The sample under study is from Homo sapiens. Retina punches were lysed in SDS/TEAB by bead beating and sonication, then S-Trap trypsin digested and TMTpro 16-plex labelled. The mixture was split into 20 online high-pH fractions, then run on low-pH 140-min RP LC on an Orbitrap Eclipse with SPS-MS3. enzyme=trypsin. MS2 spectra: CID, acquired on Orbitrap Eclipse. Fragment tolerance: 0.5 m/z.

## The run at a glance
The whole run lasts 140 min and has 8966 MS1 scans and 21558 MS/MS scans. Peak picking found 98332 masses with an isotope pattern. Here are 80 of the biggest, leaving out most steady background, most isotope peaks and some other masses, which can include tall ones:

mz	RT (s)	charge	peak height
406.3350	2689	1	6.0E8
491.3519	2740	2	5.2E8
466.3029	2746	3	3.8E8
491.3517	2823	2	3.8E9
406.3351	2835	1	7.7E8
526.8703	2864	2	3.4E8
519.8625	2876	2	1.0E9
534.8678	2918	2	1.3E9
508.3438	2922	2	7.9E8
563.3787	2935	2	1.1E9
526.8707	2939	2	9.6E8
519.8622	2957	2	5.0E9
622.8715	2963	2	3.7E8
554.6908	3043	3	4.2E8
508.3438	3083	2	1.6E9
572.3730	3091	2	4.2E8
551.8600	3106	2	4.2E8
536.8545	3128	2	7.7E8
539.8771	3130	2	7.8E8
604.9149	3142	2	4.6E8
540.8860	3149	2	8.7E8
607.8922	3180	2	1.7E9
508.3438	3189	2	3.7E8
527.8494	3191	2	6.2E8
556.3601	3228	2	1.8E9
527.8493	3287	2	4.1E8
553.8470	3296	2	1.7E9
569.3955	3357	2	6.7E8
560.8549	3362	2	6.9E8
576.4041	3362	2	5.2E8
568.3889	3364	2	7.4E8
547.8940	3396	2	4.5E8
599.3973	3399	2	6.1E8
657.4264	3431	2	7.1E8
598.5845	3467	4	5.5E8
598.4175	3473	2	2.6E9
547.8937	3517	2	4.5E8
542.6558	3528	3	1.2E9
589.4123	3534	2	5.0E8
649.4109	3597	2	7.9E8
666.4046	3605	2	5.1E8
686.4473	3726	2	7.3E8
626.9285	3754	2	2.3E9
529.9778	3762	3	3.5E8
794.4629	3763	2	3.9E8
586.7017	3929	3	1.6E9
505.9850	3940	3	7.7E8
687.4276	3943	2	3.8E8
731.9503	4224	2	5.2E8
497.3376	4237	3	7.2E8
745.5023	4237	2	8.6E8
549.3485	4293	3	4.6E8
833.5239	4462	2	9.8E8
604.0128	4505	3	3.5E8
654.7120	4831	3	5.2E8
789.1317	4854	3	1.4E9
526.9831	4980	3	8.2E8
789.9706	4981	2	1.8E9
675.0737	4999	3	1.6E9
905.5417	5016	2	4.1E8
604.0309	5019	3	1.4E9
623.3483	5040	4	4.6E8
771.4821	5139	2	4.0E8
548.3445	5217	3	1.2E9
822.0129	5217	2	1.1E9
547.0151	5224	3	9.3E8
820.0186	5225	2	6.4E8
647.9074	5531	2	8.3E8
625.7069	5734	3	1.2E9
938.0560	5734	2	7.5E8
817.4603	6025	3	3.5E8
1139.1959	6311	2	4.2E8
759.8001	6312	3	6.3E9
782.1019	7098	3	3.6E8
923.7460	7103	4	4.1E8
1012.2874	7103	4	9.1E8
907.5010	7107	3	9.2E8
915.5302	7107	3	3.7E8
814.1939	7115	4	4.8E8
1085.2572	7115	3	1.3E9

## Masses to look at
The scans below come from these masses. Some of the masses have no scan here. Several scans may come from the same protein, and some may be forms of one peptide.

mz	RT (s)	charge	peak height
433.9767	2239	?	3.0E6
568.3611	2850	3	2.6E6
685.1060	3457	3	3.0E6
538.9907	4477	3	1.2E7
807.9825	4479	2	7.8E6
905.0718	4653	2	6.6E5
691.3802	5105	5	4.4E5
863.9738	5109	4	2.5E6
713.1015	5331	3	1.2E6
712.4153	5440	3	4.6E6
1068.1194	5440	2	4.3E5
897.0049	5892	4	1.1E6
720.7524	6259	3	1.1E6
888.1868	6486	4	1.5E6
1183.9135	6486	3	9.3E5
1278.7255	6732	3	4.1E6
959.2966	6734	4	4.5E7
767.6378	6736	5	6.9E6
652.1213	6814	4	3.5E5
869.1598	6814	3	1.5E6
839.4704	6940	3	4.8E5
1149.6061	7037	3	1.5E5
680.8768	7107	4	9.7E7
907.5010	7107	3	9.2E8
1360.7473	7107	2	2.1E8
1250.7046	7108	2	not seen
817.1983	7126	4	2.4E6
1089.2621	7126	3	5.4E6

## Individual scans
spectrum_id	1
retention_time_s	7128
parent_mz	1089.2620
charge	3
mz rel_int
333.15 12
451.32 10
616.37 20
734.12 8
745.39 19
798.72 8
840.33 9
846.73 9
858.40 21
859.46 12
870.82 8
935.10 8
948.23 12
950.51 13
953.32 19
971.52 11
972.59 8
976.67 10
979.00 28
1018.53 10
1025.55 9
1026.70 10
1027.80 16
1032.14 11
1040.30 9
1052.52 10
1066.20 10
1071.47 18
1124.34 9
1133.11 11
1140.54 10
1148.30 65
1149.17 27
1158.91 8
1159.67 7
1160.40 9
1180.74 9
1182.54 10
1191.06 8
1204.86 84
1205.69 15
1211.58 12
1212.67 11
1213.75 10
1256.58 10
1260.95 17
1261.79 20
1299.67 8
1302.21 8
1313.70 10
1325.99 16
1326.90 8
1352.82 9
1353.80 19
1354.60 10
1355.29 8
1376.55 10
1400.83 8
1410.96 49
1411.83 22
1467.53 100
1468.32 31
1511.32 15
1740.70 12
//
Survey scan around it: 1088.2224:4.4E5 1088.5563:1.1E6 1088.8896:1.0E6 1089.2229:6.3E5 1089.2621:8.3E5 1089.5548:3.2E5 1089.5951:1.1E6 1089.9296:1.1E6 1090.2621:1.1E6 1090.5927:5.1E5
Proposed peptide: (tmtpro)-MAAAFNTTVAALEDELTQLILEGLISAR (probable)
Peak annotations: 333.15 is y3 | 616.37 is y6 | 734.12 is b12++ | 745.39 is y7 | 798.72 is b13++ | 858.40 is y8 | 859.46 is y8 isotope | 948.23 is y17-H2O++ | 971.52 is y9 | 972.59 is y9 isotope | 1018.53 is b17-H2O++ | 1027.80 is b17++ or y19++ | 1148.30 is b19++ | 1204.86 is b20++ | 1211.58 is b9 | 1212.67 is y11 | 1313.70 is y12 | 1325.99 is b22++ | 1353.80 is b11 | 1410.96 is b24++ | 1467.53 is b25++

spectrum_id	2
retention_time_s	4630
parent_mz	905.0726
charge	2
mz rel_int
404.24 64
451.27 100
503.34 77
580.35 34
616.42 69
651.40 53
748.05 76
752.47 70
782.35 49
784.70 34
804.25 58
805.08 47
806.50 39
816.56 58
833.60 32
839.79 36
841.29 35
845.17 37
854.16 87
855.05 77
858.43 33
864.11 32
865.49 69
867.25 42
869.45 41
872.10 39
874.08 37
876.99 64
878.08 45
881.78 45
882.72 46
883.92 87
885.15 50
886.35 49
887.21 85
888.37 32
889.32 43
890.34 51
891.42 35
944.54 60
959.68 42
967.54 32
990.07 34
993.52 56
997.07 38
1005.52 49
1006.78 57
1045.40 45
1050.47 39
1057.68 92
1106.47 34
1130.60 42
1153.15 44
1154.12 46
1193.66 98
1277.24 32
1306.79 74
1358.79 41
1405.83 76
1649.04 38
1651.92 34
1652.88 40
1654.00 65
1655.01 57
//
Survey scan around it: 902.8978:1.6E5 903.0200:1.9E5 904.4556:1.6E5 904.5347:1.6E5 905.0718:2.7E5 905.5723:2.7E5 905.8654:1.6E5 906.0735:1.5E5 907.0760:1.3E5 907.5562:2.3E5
Proposed peptide: (tmtpro)-VVISLQLTAEK(tmtpro) (secure)
Peak annotations: 404.24 is b1 | 451.27 is y1 | 503.34 is b2 | 580.35 is y2 | 616.42 is b3 | 651.40 is y3 | 752.47 is y4 | 816.56 is b5 | 865.49 is y5 | 944.54 is b6 | 993.52 is y6 | 1057.68 is b7 | 1193.66 is y8 | 1306.79 is y9 | 1358.79 is b10 | 1405.83 is y10

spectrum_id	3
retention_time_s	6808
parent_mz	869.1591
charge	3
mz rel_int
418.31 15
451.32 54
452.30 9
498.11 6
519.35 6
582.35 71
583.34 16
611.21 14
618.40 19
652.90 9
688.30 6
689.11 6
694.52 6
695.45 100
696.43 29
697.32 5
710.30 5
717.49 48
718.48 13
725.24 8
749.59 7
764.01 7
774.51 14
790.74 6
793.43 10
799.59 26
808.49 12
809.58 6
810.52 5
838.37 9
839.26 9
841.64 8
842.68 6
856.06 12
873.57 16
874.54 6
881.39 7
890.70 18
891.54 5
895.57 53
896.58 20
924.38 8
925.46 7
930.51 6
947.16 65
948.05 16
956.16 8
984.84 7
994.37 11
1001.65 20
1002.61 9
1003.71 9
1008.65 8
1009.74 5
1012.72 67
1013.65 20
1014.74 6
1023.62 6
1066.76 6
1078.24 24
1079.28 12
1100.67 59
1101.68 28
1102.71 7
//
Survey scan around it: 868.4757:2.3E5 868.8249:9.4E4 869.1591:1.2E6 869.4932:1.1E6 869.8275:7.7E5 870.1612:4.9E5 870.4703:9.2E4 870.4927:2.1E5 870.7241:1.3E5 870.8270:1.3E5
Proposed peptide: (tmtpro)-ITVVGVGAVGM(ox)AC(triox)AISILMK(tmtpro) (probable)
Peak annotations: 418.31 is b1 | 451.32 is y1 | 452.30 is y1 isotope | 519.35 is b2 | 582.35 is y2 | 583.34 is y2 isotope | 618.40 is b3 | 652.90 is b11++ | 688.30 is b12++ | 695.45 is y3 | 696.43 is y3 isotope | 717.49 is b4 | 718.48 is b4 isotope | 764.01 is b13++ | 774.51 is b5 | 799.59 is b14++ | 808.49 is y4 | 809.58 is y4 isotope | 838.37 is y13++ | 856.06 is b15++ | 873.57 is b6 | 874.54 is b6 isotope | 890.70 is b16-H2O++ | 895.57 is y5 | 896.58 is y5 isotope | 930.51 is b7 | 947.16 is b17-H2O++ | 956.16 is b17++ | 1001.65 is b8 | 1002.61 is b8 isotope | 1003.71 is b18-H2O++ | 1008.65 is y6 | 1009.74 is y6 isotope | 1012.72 is b18++ | 1078.24 is b19++ | 1100.67 is b9 | 1101.68 is b9 isotope

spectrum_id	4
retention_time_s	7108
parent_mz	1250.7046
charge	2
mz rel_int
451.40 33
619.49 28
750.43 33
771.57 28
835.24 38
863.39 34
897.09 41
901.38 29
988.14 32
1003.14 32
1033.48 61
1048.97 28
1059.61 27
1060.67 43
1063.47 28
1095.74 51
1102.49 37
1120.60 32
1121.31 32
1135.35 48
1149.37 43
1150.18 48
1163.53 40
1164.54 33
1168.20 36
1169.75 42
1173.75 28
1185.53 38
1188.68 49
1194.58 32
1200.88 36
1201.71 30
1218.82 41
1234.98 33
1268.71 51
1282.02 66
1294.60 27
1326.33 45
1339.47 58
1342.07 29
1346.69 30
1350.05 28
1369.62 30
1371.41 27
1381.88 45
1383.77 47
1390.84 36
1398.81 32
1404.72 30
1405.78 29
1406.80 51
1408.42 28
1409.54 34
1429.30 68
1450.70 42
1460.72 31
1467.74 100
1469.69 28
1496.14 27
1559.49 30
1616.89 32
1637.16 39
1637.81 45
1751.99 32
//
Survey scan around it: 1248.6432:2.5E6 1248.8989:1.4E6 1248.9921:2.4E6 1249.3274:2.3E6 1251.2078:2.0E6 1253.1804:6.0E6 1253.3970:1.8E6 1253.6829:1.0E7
Proposed peptide: (tmtpro)-TSWAIGLSVADLAESIMK(tmtpro) (favoured)
Peak annotations: 451.40 is y1 | 750.43 is b4 | 863.39 is b5 | 1033.48 is b7 | 1095.74 is y7 | 1102.49 is b8-H2O | 1120.60 is b8 | 1467.74 is y11 | 1637.81 is y13

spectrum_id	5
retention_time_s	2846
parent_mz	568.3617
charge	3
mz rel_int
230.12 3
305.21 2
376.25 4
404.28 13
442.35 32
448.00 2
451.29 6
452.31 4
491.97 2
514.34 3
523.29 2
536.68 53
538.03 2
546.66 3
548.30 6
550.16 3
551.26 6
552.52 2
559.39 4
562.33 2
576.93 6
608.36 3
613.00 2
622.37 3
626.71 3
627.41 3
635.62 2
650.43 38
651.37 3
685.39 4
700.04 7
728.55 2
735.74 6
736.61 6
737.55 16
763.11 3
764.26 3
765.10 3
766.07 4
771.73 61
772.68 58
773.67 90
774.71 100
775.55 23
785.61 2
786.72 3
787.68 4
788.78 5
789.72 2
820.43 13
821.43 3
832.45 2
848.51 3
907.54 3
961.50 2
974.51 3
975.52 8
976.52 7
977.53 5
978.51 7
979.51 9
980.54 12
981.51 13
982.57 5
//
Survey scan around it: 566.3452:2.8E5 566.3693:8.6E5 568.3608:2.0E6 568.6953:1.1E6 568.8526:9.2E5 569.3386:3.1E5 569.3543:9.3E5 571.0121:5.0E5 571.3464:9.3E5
Proposed peptide: (tmtpro)-VFGPDK(tmtpro)K(tmtpro) (secure)
Peak annotations: 376.25 is a1 | 404.28 is b1 | 442.35 is y2++ | 451.29 is y1 | 523.29 is a2 | 548.30 is y4++ | 551.26 is b2 | 576.93 is y5++ | 608.36 is b3 | 650.43 is y6++ | 820.43 is b5 | 821.43 is b5 isotope | 980.54 is y3-H2O | 981.51 is y3-NH3 | 982.57 is y3-NH3 isotope

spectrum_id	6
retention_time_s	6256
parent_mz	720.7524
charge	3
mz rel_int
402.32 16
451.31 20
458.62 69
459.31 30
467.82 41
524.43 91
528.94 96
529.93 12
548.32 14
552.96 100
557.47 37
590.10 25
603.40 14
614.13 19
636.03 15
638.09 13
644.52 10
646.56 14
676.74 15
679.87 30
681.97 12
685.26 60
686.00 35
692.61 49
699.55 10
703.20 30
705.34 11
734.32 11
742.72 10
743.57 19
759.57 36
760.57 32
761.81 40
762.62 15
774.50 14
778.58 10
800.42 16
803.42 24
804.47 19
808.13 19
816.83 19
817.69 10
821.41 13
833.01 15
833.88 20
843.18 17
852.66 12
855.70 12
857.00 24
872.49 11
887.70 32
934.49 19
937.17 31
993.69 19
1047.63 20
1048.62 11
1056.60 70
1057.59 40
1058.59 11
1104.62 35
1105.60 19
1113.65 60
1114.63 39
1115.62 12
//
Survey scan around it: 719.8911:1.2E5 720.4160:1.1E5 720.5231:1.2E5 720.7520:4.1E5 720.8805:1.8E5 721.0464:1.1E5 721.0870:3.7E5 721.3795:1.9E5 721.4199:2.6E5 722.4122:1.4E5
Proposed peptide: (tmtpro)-ANLMSLLGPSIDSVAVLR (secure)
Peak annotations: 528.94 is y10++ | 557.47 is y5 | 603.40 is b3 | 614.13 is y12++ | 636.03 is b10-H2O++ | 644.52 is y6 | 692.61 is b11-H2O++ | 734.32 is b4 | 759.57 is y7 | 803.42 is b5-H2O | 821.41 is b5 | 843.18 is b14-H2O++ | 872.49 is y8 | 887.70 is b15++ | 934.49 is b6 | 937.17 is b16++ | 993.69 is b17++ | 1047.63 is b7 | 1048.62 is b7 isotope | 1056.60 is y10 | 1057.59 is y10 isotope | 1104.62 is b8 | 1105.60 is b8 isotope | 1113.65 is y11 | 1114.63 is y11 isotope

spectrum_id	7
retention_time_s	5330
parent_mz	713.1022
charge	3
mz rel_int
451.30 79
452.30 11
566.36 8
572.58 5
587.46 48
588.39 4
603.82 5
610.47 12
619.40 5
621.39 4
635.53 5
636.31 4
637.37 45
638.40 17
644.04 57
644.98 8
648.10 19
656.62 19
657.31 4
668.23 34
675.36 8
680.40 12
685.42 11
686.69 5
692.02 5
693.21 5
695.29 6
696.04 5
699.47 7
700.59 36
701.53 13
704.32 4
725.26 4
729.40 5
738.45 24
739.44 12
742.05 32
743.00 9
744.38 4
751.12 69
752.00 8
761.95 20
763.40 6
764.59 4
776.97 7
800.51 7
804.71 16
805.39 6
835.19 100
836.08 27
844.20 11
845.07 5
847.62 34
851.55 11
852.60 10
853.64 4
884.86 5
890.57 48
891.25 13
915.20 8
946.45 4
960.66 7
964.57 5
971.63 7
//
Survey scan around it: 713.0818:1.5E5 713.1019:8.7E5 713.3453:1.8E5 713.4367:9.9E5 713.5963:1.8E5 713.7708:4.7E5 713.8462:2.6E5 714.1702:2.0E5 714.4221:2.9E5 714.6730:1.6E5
Proposed peptide: (tmtpro)-AVSISPTNVILTWK(tmtpro) (probable)
Peak annotations: 451.30 is y1 | 452.30 is y1 isotope | 587.46 is b9++ | 619.40 is y2-H2O | 637.37 is y2 | 638.40 is y2 isotope | 644.04 is b10++ | 675.36 is b4 | 700.59 is b11++ | 738.45 is y3 | 739.44 is y3 isotope | 742.05 is b12-H2O++ | 751.12 is b12++ | 835.19 is b13-H2O++ | 844.20 is b13++ | 851.55 is y4 | 960.66 is b7 | 964.57 is y5

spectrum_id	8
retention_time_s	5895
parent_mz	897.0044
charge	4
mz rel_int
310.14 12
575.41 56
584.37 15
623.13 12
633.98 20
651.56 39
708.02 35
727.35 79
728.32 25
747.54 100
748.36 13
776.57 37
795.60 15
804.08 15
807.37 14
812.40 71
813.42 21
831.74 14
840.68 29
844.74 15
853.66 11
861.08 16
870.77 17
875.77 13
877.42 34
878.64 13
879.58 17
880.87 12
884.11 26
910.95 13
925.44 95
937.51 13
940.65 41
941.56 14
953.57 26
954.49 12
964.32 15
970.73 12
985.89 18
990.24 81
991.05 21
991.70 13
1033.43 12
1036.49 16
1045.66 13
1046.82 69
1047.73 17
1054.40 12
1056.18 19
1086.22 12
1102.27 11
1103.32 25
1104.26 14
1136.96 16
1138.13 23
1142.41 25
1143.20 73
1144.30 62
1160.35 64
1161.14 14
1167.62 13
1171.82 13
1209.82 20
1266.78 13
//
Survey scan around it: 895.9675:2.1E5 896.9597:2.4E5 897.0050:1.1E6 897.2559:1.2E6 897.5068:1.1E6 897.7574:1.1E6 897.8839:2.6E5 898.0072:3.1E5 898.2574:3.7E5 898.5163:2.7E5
Proposed peptide: (tmtpro)-DSGYPETLVNLIVLSQHLGK(tmtpro)PPEVTNR (secure)
Peak annotations: 623.13 is y8++ | 651.56 is y9++ | 708.02 is y10++ | 727.35 is b4 | 728.32 is b4 isotope | 747.54 is b11++ | 776.57 is y11++ | 812.40 is y7 | 813.42 is y7 isotope | 840.68 is y12++ | 844.74 is y20+++ or b13-H2O++ | 853.66 is b13++ | 884.11 is y13++ | 925.44 is b20+++ or a6 | 940.65 is y14++ | 953.57 is b6 or b15++ | 990.24 is y15++ | 1036.49 is b7-H2O | 1046.82 is y16++ | 1054.40 is b7 | 1056.18 is y26+++ | 1086.22 is b17++ | 1103.32 is y17++ | 1160.35 is y18++ | 1167.62 is b8 | 1209.82 is y19++

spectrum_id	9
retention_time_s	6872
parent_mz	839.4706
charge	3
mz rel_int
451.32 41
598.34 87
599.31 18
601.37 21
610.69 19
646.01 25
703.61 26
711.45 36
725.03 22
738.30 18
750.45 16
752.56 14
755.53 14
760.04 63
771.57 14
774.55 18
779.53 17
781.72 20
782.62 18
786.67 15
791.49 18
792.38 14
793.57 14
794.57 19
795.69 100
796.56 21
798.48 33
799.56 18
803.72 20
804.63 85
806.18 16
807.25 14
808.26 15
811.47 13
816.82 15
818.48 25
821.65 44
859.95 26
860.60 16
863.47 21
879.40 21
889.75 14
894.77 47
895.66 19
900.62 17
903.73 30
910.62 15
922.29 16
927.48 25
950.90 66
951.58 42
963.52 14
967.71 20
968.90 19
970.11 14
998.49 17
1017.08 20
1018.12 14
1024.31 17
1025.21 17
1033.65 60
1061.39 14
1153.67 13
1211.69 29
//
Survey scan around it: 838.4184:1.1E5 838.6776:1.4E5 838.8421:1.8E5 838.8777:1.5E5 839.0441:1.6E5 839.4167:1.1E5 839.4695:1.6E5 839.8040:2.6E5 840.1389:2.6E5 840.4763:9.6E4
Proposed peptide: (tmtpro)-TSWAIGLSVADLAESIM(ox)K(tmtpro) (secure)
Peak annotations: 451.32 is y1 | 598.34 is y2 | 599.31 is y2 isotope | 601.37 is b9-H2O++ | 646.01 is b10++ | 703.61 is b11++ | 711.45 is y3 | 750.45 is b4 | 760.04 is b12++ | 795.69 is b13++ | 798.48 is y4 | 799.56 is y4 isotope | 859.95 is b14++ | 863.47 is b5 | 894.77 is b15-H2O++ | 903.73 is b15++ | 927.48 is y5 | 998.49 is y6 | 1033.65 is b7 or b17++

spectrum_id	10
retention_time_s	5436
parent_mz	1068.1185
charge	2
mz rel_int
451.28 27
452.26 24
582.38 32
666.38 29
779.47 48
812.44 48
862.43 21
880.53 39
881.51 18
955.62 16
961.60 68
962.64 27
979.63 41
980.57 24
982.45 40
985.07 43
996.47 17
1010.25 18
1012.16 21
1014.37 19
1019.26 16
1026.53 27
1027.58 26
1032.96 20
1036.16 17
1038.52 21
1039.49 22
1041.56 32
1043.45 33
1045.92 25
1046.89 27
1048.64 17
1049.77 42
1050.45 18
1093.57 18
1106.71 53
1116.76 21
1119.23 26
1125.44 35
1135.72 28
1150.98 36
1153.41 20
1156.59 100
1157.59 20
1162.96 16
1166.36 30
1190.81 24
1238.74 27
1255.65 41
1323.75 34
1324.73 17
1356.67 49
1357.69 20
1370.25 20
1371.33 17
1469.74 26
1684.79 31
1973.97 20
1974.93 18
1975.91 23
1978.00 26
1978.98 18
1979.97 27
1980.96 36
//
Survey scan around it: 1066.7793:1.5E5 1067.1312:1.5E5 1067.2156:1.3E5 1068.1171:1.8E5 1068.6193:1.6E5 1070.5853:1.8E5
Proposed peptide: (tmtpro)-FTLLTVSSGITEMK(tmtpro) (secure)
Peak annotations: 451.28 is y1 | 452.26 is b1 | 582.38 is y2 | 666.38 is b3 | 779.47 is b4 | 812.44 is y4 | 862.43 is b5-H2O | 880.53 is b5 | 881.51 is b5 isotope | 961.60 is b6-H2O | 962.64 is b6-H2O isotope | 979.63 is b6 | 980.57 is b6 isotope | 982.45 is y6 | 1048.64 is b7-H2O | 1135.72 is b8-H2O | 1156.59 is y8 | 1157.59 is y8 isotope | 1255.65 is y9 | 1323.75 is b10 | 1324.73 is b10 isotope | 1356.67 is y10 | 1357.69 is y10 isotope | 1469.74 is y11 | 1684.79 is b13

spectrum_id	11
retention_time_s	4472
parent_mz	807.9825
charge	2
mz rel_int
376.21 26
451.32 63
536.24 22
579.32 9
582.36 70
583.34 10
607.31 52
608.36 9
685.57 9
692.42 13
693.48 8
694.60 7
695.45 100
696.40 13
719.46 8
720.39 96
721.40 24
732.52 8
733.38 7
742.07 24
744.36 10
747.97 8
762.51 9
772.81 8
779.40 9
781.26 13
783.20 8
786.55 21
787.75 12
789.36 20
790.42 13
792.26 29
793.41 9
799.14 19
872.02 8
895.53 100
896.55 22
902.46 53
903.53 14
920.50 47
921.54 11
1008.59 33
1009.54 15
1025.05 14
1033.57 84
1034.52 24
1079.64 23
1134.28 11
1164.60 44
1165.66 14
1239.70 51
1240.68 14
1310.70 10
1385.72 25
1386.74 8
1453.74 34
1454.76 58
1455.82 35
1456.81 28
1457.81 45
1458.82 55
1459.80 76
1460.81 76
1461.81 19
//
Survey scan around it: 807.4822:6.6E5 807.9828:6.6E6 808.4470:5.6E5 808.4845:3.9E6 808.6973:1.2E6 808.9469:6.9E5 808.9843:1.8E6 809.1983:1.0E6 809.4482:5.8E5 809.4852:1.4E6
Compared with scan 3, this peptide measures about 990.51 Da lighter. Recurring here: scan 3's y1, y2, y3, y5 and y6.
Proposed peptide: (tmtpro)-AC(cam)AISILMK(tmtpro) (secure)
Peak annotations: 376.21 is b1 | 451.32 is y1 | 536.24 is b2 | 579.32 is a3 | 582.36 is y2 | 583.34 is y2 isotope | 607.31 is b3 | 608.36 is b3 isotope | 692.42 is a4 | 695.45 is y3 | 696.40 is y3 isotope | 720.39 is b4 | 721.40 is b4 isotope | 779.40 is a5 | 789.36 is b5-H2O | 790.42 is b5-H2O isotope | 799.14 is p-H2O++ | 895.53 is y5 | 896.55 is y5 isotope | 902.46 is b6-H2O | 903.53 is b6-H2O isotope | 920.50 is b6 | 921.54 is b6 isotope | 1008.59 is y6 | 1009.54 is y6 isotope | 1033.57 is b7 | 1034.52 is b7 isotope | 1079.64 is y7 | 1164.60 is b8 | 1165.66 is b8 isotope | 1239.70 is y8 | 1240.68 is y8 isotope

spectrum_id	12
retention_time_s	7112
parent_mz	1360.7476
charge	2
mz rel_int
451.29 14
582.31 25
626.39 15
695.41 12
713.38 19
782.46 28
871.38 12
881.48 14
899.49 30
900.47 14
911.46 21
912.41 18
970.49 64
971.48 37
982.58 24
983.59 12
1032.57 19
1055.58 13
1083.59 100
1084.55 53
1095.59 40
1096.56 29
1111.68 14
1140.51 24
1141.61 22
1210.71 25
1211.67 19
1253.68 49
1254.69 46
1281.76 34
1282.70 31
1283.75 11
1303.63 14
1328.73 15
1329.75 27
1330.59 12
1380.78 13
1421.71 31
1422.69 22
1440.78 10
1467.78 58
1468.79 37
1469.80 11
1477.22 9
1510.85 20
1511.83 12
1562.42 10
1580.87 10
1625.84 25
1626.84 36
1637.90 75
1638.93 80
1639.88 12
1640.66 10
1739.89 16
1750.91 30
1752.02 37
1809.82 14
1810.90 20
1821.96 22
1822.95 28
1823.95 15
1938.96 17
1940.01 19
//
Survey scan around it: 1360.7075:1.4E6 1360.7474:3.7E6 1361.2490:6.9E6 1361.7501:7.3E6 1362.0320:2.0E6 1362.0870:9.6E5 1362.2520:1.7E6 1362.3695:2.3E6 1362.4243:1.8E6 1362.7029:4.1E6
Proposed peptide: (tmtpro)-GYTSWAIGLSVADLAESIMK(tmtpro) (secure)
Peak annotations: 451.29 is y1 | 582.31 is y2 | 626.39 is b3 | 695.41 is y3 | 713.38 is b4 | 782.46 is y4 | 871.38 is a5 | 881.48 is b5-H2O | 899.49 is b5 | 900.47 is b5 isotope | 911.46 is y5 | 970.49 is b6 | 971.48 is b6 isotope | 982.58 is y6 | 983.59 is y6 isotope | 1055.58 is a7 | 1083.59 is b7 | 1084.55 is b7 isotope | 1095.59 is y7 | 1096.56 is y7 isotope | 1140.51 is b8 | 1210.71 is y8 | 1211.67 is y8 isotope | 1253.68 is b9 | 1254.69 is b9 isotope | 1281.76 is y9 | 1282.70 is y9 isotope | 1380.78 is y10 | 1421.71 is b11-H2O | 1422.69 is b11-H2O isotope | 1467.78 is y11 | 1468.79 is y11 isotope | 1510.85 is b12 | 1511.83 is b12 isotope | 1580.87 is y12 | 1625.84 is b13 | 1637.90 is y13 | 1638.93 is y13 isotope | 1750.91 is y14 | 1752.02 is y14 isotope | 1809.82 is b15 | 1821.96 is y15 | 1822.95 is y15 isotope | 1938.96 is b16 | 1940.01 is b16 isotope

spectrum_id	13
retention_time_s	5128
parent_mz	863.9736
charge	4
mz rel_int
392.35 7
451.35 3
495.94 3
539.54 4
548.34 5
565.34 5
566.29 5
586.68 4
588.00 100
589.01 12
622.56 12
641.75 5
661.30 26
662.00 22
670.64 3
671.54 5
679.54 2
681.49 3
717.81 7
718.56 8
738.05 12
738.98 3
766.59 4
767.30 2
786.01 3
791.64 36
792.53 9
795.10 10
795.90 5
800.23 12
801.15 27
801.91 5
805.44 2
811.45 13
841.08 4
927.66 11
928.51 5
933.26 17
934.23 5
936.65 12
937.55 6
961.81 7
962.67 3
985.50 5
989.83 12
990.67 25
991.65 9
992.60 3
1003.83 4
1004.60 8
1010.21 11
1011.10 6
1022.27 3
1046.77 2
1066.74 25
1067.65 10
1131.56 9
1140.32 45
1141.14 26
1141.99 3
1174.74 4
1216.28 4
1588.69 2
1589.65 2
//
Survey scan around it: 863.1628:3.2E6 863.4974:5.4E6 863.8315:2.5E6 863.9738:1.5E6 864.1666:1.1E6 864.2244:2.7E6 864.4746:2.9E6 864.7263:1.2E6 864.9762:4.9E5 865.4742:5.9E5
Proposed peptide: THTC(cam)PPC(cam)PAPELLGGPSVFLFPPK(tmtpro)PK(tmtpro) (secure)
Peak annotations: 451.35 is y1 | 539.54 is y4++ | 548.34 is y2 | 588.00 is y5++ | 661.30 is y6++ | 681.49 is b12++ | 738.05 is b13++ | 766.59 is b14++ | 786.01 is b15-H2O++ | 791.64 is y8++ | 795.10 is b15++ | 811.45 is y17+++ | 841.08 is y9++ | 927.66 is b18-H2O++ | 933.26 is y11++ or b8-H2O | 936.65 is b18++ | 961.81 is y12++ | 1010.21 is b19++ | 1022.27 is b9 | 1046.77 is y14++ | 1066.74 is b20++ | 1140.32 is b21++ | 1174.74 is y5 | 1216.28 is y17++ | 1588.69 is b15 | 1589.65 is b15 isotope

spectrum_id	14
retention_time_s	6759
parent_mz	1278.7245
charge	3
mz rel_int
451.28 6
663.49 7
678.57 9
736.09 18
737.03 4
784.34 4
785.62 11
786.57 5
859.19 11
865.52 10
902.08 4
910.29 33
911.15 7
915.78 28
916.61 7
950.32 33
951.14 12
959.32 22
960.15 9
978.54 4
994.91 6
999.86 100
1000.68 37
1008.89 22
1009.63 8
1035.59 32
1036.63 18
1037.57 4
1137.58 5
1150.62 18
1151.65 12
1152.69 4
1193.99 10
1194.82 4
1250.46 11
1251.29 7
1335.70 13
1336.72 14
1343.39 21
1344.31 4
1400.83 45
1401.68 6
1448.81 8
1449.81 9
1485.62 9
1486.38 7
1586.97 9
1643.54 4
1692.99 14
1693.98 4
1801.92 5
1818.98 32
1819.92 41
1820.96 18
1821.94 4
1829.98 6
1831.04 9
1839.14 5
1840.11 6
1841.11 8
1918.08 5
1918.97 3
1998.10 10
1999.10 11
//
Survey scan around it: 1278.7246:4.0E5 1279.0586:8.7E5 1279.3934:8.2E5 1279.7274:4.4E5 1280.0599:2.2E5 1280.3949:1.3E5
Proposed peptide: (tmtpro)-GLYGIK(tmtpro)DDVFLSVPC(cam)ILGQN(deam)GISDLVK(tmtpro) (secure)
Peak annotations: 451.28 is y1 | 663.49 is y3 | 678.57 is b7++ | 736.09 is b8++ | 785.62 is b9++ | 859.19 is b10++ | 865.52 is y5 | 910.29 is y14++ | 915.78 is b11++ | 959.32 is b12++ or y15++ | 978.54 is y6 | 999.86 is b13-H2O++ | 1008.89 is b13++ | 1009.63 is y22+++ | 1035.59 is y7 | 1036.63 is y7 isotope | 1137.58 is b15++ | 1150.62 is y8 | 1151.65 is y8 isotope | 1193.99 is b16++ | 1250.46 is b17++ | 1335.70 is y10 | 1336.72 is y10 isotope | 1448.81 is y11 | 1485.62 is b22++ | 1818.98 is y14 | 1819.92 is y14 isotope | 1829.98 is b11 | 1918.08 is y15 | 1918.97 is y15 isotope | 1998.10 is b13-H2O | 1999.10 is b13-H2O isotope

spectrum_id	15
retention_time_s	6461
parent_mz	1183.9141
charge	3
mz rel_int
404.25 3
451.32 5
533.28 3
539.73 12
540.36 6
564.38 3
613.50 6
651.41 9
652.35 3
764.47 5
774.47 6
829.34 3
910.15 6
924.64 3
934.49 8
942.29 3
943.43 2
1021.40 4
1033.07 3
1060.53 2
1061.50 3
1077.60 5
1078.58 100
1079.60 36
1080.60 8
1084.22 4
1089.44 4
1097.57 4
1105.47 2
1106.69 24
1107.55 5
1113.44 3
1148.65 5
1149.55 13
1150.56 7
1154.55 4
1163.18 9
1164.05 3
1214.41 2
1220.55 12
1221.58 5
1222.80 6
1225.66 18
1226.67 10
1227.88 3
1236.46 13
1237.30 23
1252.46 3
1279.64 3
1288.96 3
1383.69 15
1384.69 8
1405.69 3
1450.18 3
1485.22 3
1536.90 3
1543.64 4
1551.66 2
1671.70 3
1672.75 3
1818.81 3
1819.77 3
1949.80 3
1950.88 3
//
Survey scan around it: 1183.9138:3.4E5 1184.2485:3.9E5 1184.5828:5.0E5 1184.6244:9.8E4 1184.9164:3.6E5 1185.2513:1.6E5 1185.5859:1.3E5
Proposed peptide: (tmtpro)-VEQLC(cam)SGAAYC(cam)QFMDM(ox)LFPGC(cam)ISLK(tmtpro) (probable); (tmtpro)-VEQLC(cam)SGAAYC(cam)QFM(ox)DMLFPGC(cam)ISLK(tmtpro) (outside chance)
The peaks do not settle the modification site.
Peak annotations (top candidate): 404.25 is b1 | 451.32 is y1 | 533.28 is b2 | 539.73 is y7++ or b7++ | 564.38 is y2 | 613.50 is y8++ | 651.41 is y3 | 652.35 is y3 isotope | 764.47 is y4 | 774.47 is b4 | 910.15 is b13++ | 924.64 is y5 | 934.49 is b5 | 1021.40 is b6 | 1033.07 is b15++ | 1078.58 is y7 or b7 | 1084.22 is y15++ | 1097.57 is b16-H2O++ | 1106.69 is b16++ | 1149.55 is b8 | 1150.56 is b8 isotope | 1163.18 is b17++ | 1220.55 is b9 | 1221.58 is b9 isotope | 1225.66 is y8 | 1226.67 is y8 isotope | 1236.46 is b18++ or y18++ | 1383.69 is b10 | 1384.69 is b10 isotope | 1450.18 is b22++ | 1543.64 is b11 | 1671.70 is b12 | 1672.75 is b12 isotope | 1818.81 is b13 | 1819.77 is b13 isotope | 1949.80 is b14 | 1950.88 is b14 isotope

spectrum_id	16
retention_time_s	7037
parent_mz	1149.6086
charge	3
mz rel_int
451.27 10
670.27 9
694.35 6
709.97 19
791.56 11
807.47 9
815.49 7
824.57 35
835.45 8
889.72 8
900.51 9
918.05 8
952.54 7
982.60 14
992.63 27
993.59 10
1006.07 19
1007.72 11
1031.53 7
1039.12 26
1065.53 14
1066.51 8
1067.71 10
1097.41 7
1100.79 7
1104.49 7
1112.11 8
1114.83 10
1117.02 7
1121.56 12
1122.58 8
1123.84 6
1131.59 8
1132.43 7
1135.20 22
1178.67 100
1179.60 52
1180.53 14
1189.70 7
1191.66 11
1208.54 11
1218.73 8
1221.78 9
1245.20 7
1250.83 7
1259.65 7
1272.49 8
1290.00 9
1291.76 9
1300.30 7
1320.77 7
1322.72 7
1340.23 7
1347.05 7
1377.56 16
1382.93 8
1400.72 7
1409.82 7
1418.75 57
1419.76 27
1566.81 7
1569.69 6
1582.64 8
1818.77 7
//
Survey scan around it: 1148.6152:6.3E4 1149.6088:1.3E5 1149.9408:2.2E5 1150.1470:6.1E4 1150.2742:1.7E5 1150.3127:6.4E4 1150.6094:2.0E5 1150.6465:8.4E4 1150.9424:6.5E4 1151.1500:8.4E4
Proposed peptide: (tmtpro)-QEFGWLIPMQLMSYPLSEGQLDQK(tmtpro) (secure)
Peak annotations: 451.27 is y1 | 694.35 is y3 | 709.97 is y10++ | 791.56 is y11++ | 807.47 is y4 | 824.57 is b11++ | 900.51 is y13++ | 952.54 is b5 | 992.63 is y6 | 993.59 is y6 isotope | 1006.07 is b14-H2O++ | 1065.53 is b6 | 1066.51 is b6 isotope | 1104.49 is y7-NH3 | 1121.56 is y7 | 1122.58 is y7 isotope | 1135.20 is y17++ | 1178.67 is b7 | 1179.60 is b7 isotope | 1191.66 is y18++ | 1208.54 is y8 | 1320.77 is b20++ | 1377.56 is b21++ | 1400.72 is y10-H2O | 1418.75 is y10 | 1419.76 is y10 isotope

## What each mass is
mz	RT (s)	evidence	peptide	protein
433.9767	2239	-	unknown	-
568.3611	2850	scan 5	(tmtpro)-VFGPDK(tmtpro)K(tmtpro)	PRDX6
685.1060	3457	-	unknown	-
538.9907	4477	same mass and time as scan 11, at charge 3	(tmtpro)-AC(cam)AISILMK(tmtpro)	LDHA
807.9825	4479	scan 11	(tmtpro)-AC(cam)AISILMK(tmtpro)	LDHA
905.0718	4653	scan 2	(tmtpro)-VVISLQLTAEK(tmtpro)	PRDX6
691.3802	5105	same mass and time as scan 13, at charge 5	THTC(cam)PPC(cam)PAPELLGGPSVFLFPPK(tmtpro)PK(tmtpro)	Immunoglobulin gamma-1 heavy chain (P0DOX5) (or a close relative)
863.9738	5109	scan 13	THTC(cam)PPC(cam)PAPELLGGPSVFLFPPK(tmtpro)PK(tmtpro)	Immunoglobulin gamma-1 heavy chain (P0DOX5) (or a close relative)
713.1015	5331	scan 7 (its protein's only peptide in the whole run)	(tmtpro)-AVSISPTNVILTWK(tmtpro)	PTPRJ (rests on one peptide)
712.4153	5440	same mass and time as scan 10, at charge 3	(tmtpro)-FTLLTVSSGITEMK(tmtpro)	ARFGEF1
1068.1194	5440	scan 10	(tmtpro)-FTLLTVSSGITEMK(tmtpro)	ARFGEF1
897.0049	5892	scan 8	(tmtpro)-DSGYPETLVNLIVLSQHLGK(tmtpro)PPEVTNR	COPE
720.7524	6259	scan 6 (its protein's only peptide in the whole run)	(tmtpro)-ANLMSLLGPSIDSVAVLR	POLR3E (rests on one peptide)
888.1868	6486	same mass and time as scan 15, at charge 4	(tmtpro)-VEQLC(cam)SGAAYC(cam)QFMDM(ox)LFPGC(cam)ISLK(tmtpro) (site uncertain)	MAPRE2
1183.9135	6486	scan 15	(tmtpro)-VEQLC(cam)SGAAYC(cam)QFMDM(ox)LFPGC(cam)ISLK(tmtpro) (site uncertain)	MAPRE2
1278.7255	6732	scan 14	(tmtpro)-GLYGIK(tmtpro)DDVFLSVPC(cam)ILGQN(deam)GISDLVK(tmtpro)	LDHA
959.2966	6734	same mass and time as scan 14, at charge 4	(tmtpro)-GLYGIK(tmtpro)DDVFLSVPC(cam)ILGQN(deam)GISDLVK(tmtpro)	LDHA
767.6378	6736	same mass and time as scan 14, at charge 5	(tmtpro)-GLYGIK(tmtpro)DDVFLSVPC(cam)ILGQN(deam)GISDLVK(tmtpro)	LDHA
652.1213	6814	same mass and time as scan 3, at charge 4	(tmtpro)-ITVVGVGAVGM(ox)AC(triox)AISILMK(tmtpro)	LDHA
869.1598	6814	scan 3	(tmtpro)-ITVVGVGAVGM(ox)AC(triox)AISILMK(tmtpro)	LDHA
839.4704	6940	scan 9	(tmtpro)-TSWAIGLSVADLAESIM(ox)K(tmtpro)	LDHA
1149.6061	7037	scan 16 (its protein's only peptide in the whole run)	(tmtpro)-QEFGWLIPMQLMSYPLSEGQLDQK(tmtpro)	CES1 (rests on one peptide)
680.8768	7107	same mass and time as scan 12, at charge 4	(tmtpro)-GYTSWAIGLSVADLAESIMK(tmtpro)	LDHA
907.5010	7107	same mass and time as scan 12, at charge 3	(tmtpro)-GYTSWAIGLSVADLAESIMK(tmtpro)	LDHA
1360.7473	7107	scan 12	(tmtpro)-GYTSWAIGLSVADLAESIMK(tmtpro)	LDHA
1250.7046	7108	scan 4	(tmtpro)-TSWAIGLSVADLAESIMK(tmtpro) (uncertain)	LDHA, if the peptide is right
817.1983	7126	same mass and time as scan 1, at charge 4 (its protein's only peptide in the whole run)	(tmtpro)-MAAAFNTTVAALEDELTQLILEGLISAR	GPS1 (rests on one peptide)
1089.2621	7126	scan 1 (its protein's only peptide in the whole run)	(tmtpro)-MAAAFNTTVAALEDELTQLILEGLISAR	GPS1 (rests on one peptide)

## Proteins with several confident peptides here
- Scans 2 and 5: 2 peptides of Peroxiredoxin-6 (PRDX6, P30041). These scans cover residues 136-142 and 163-173 of its 224 residues.
- Scans 3, 9, 11, 12 and 14: 5 peptides of L-lactate dehydrogenase A chain (LDHA, P00338). These scans cover residues 23-42, 246-265 and 279-305 of its 332 residues. Scan 4 may belong here too.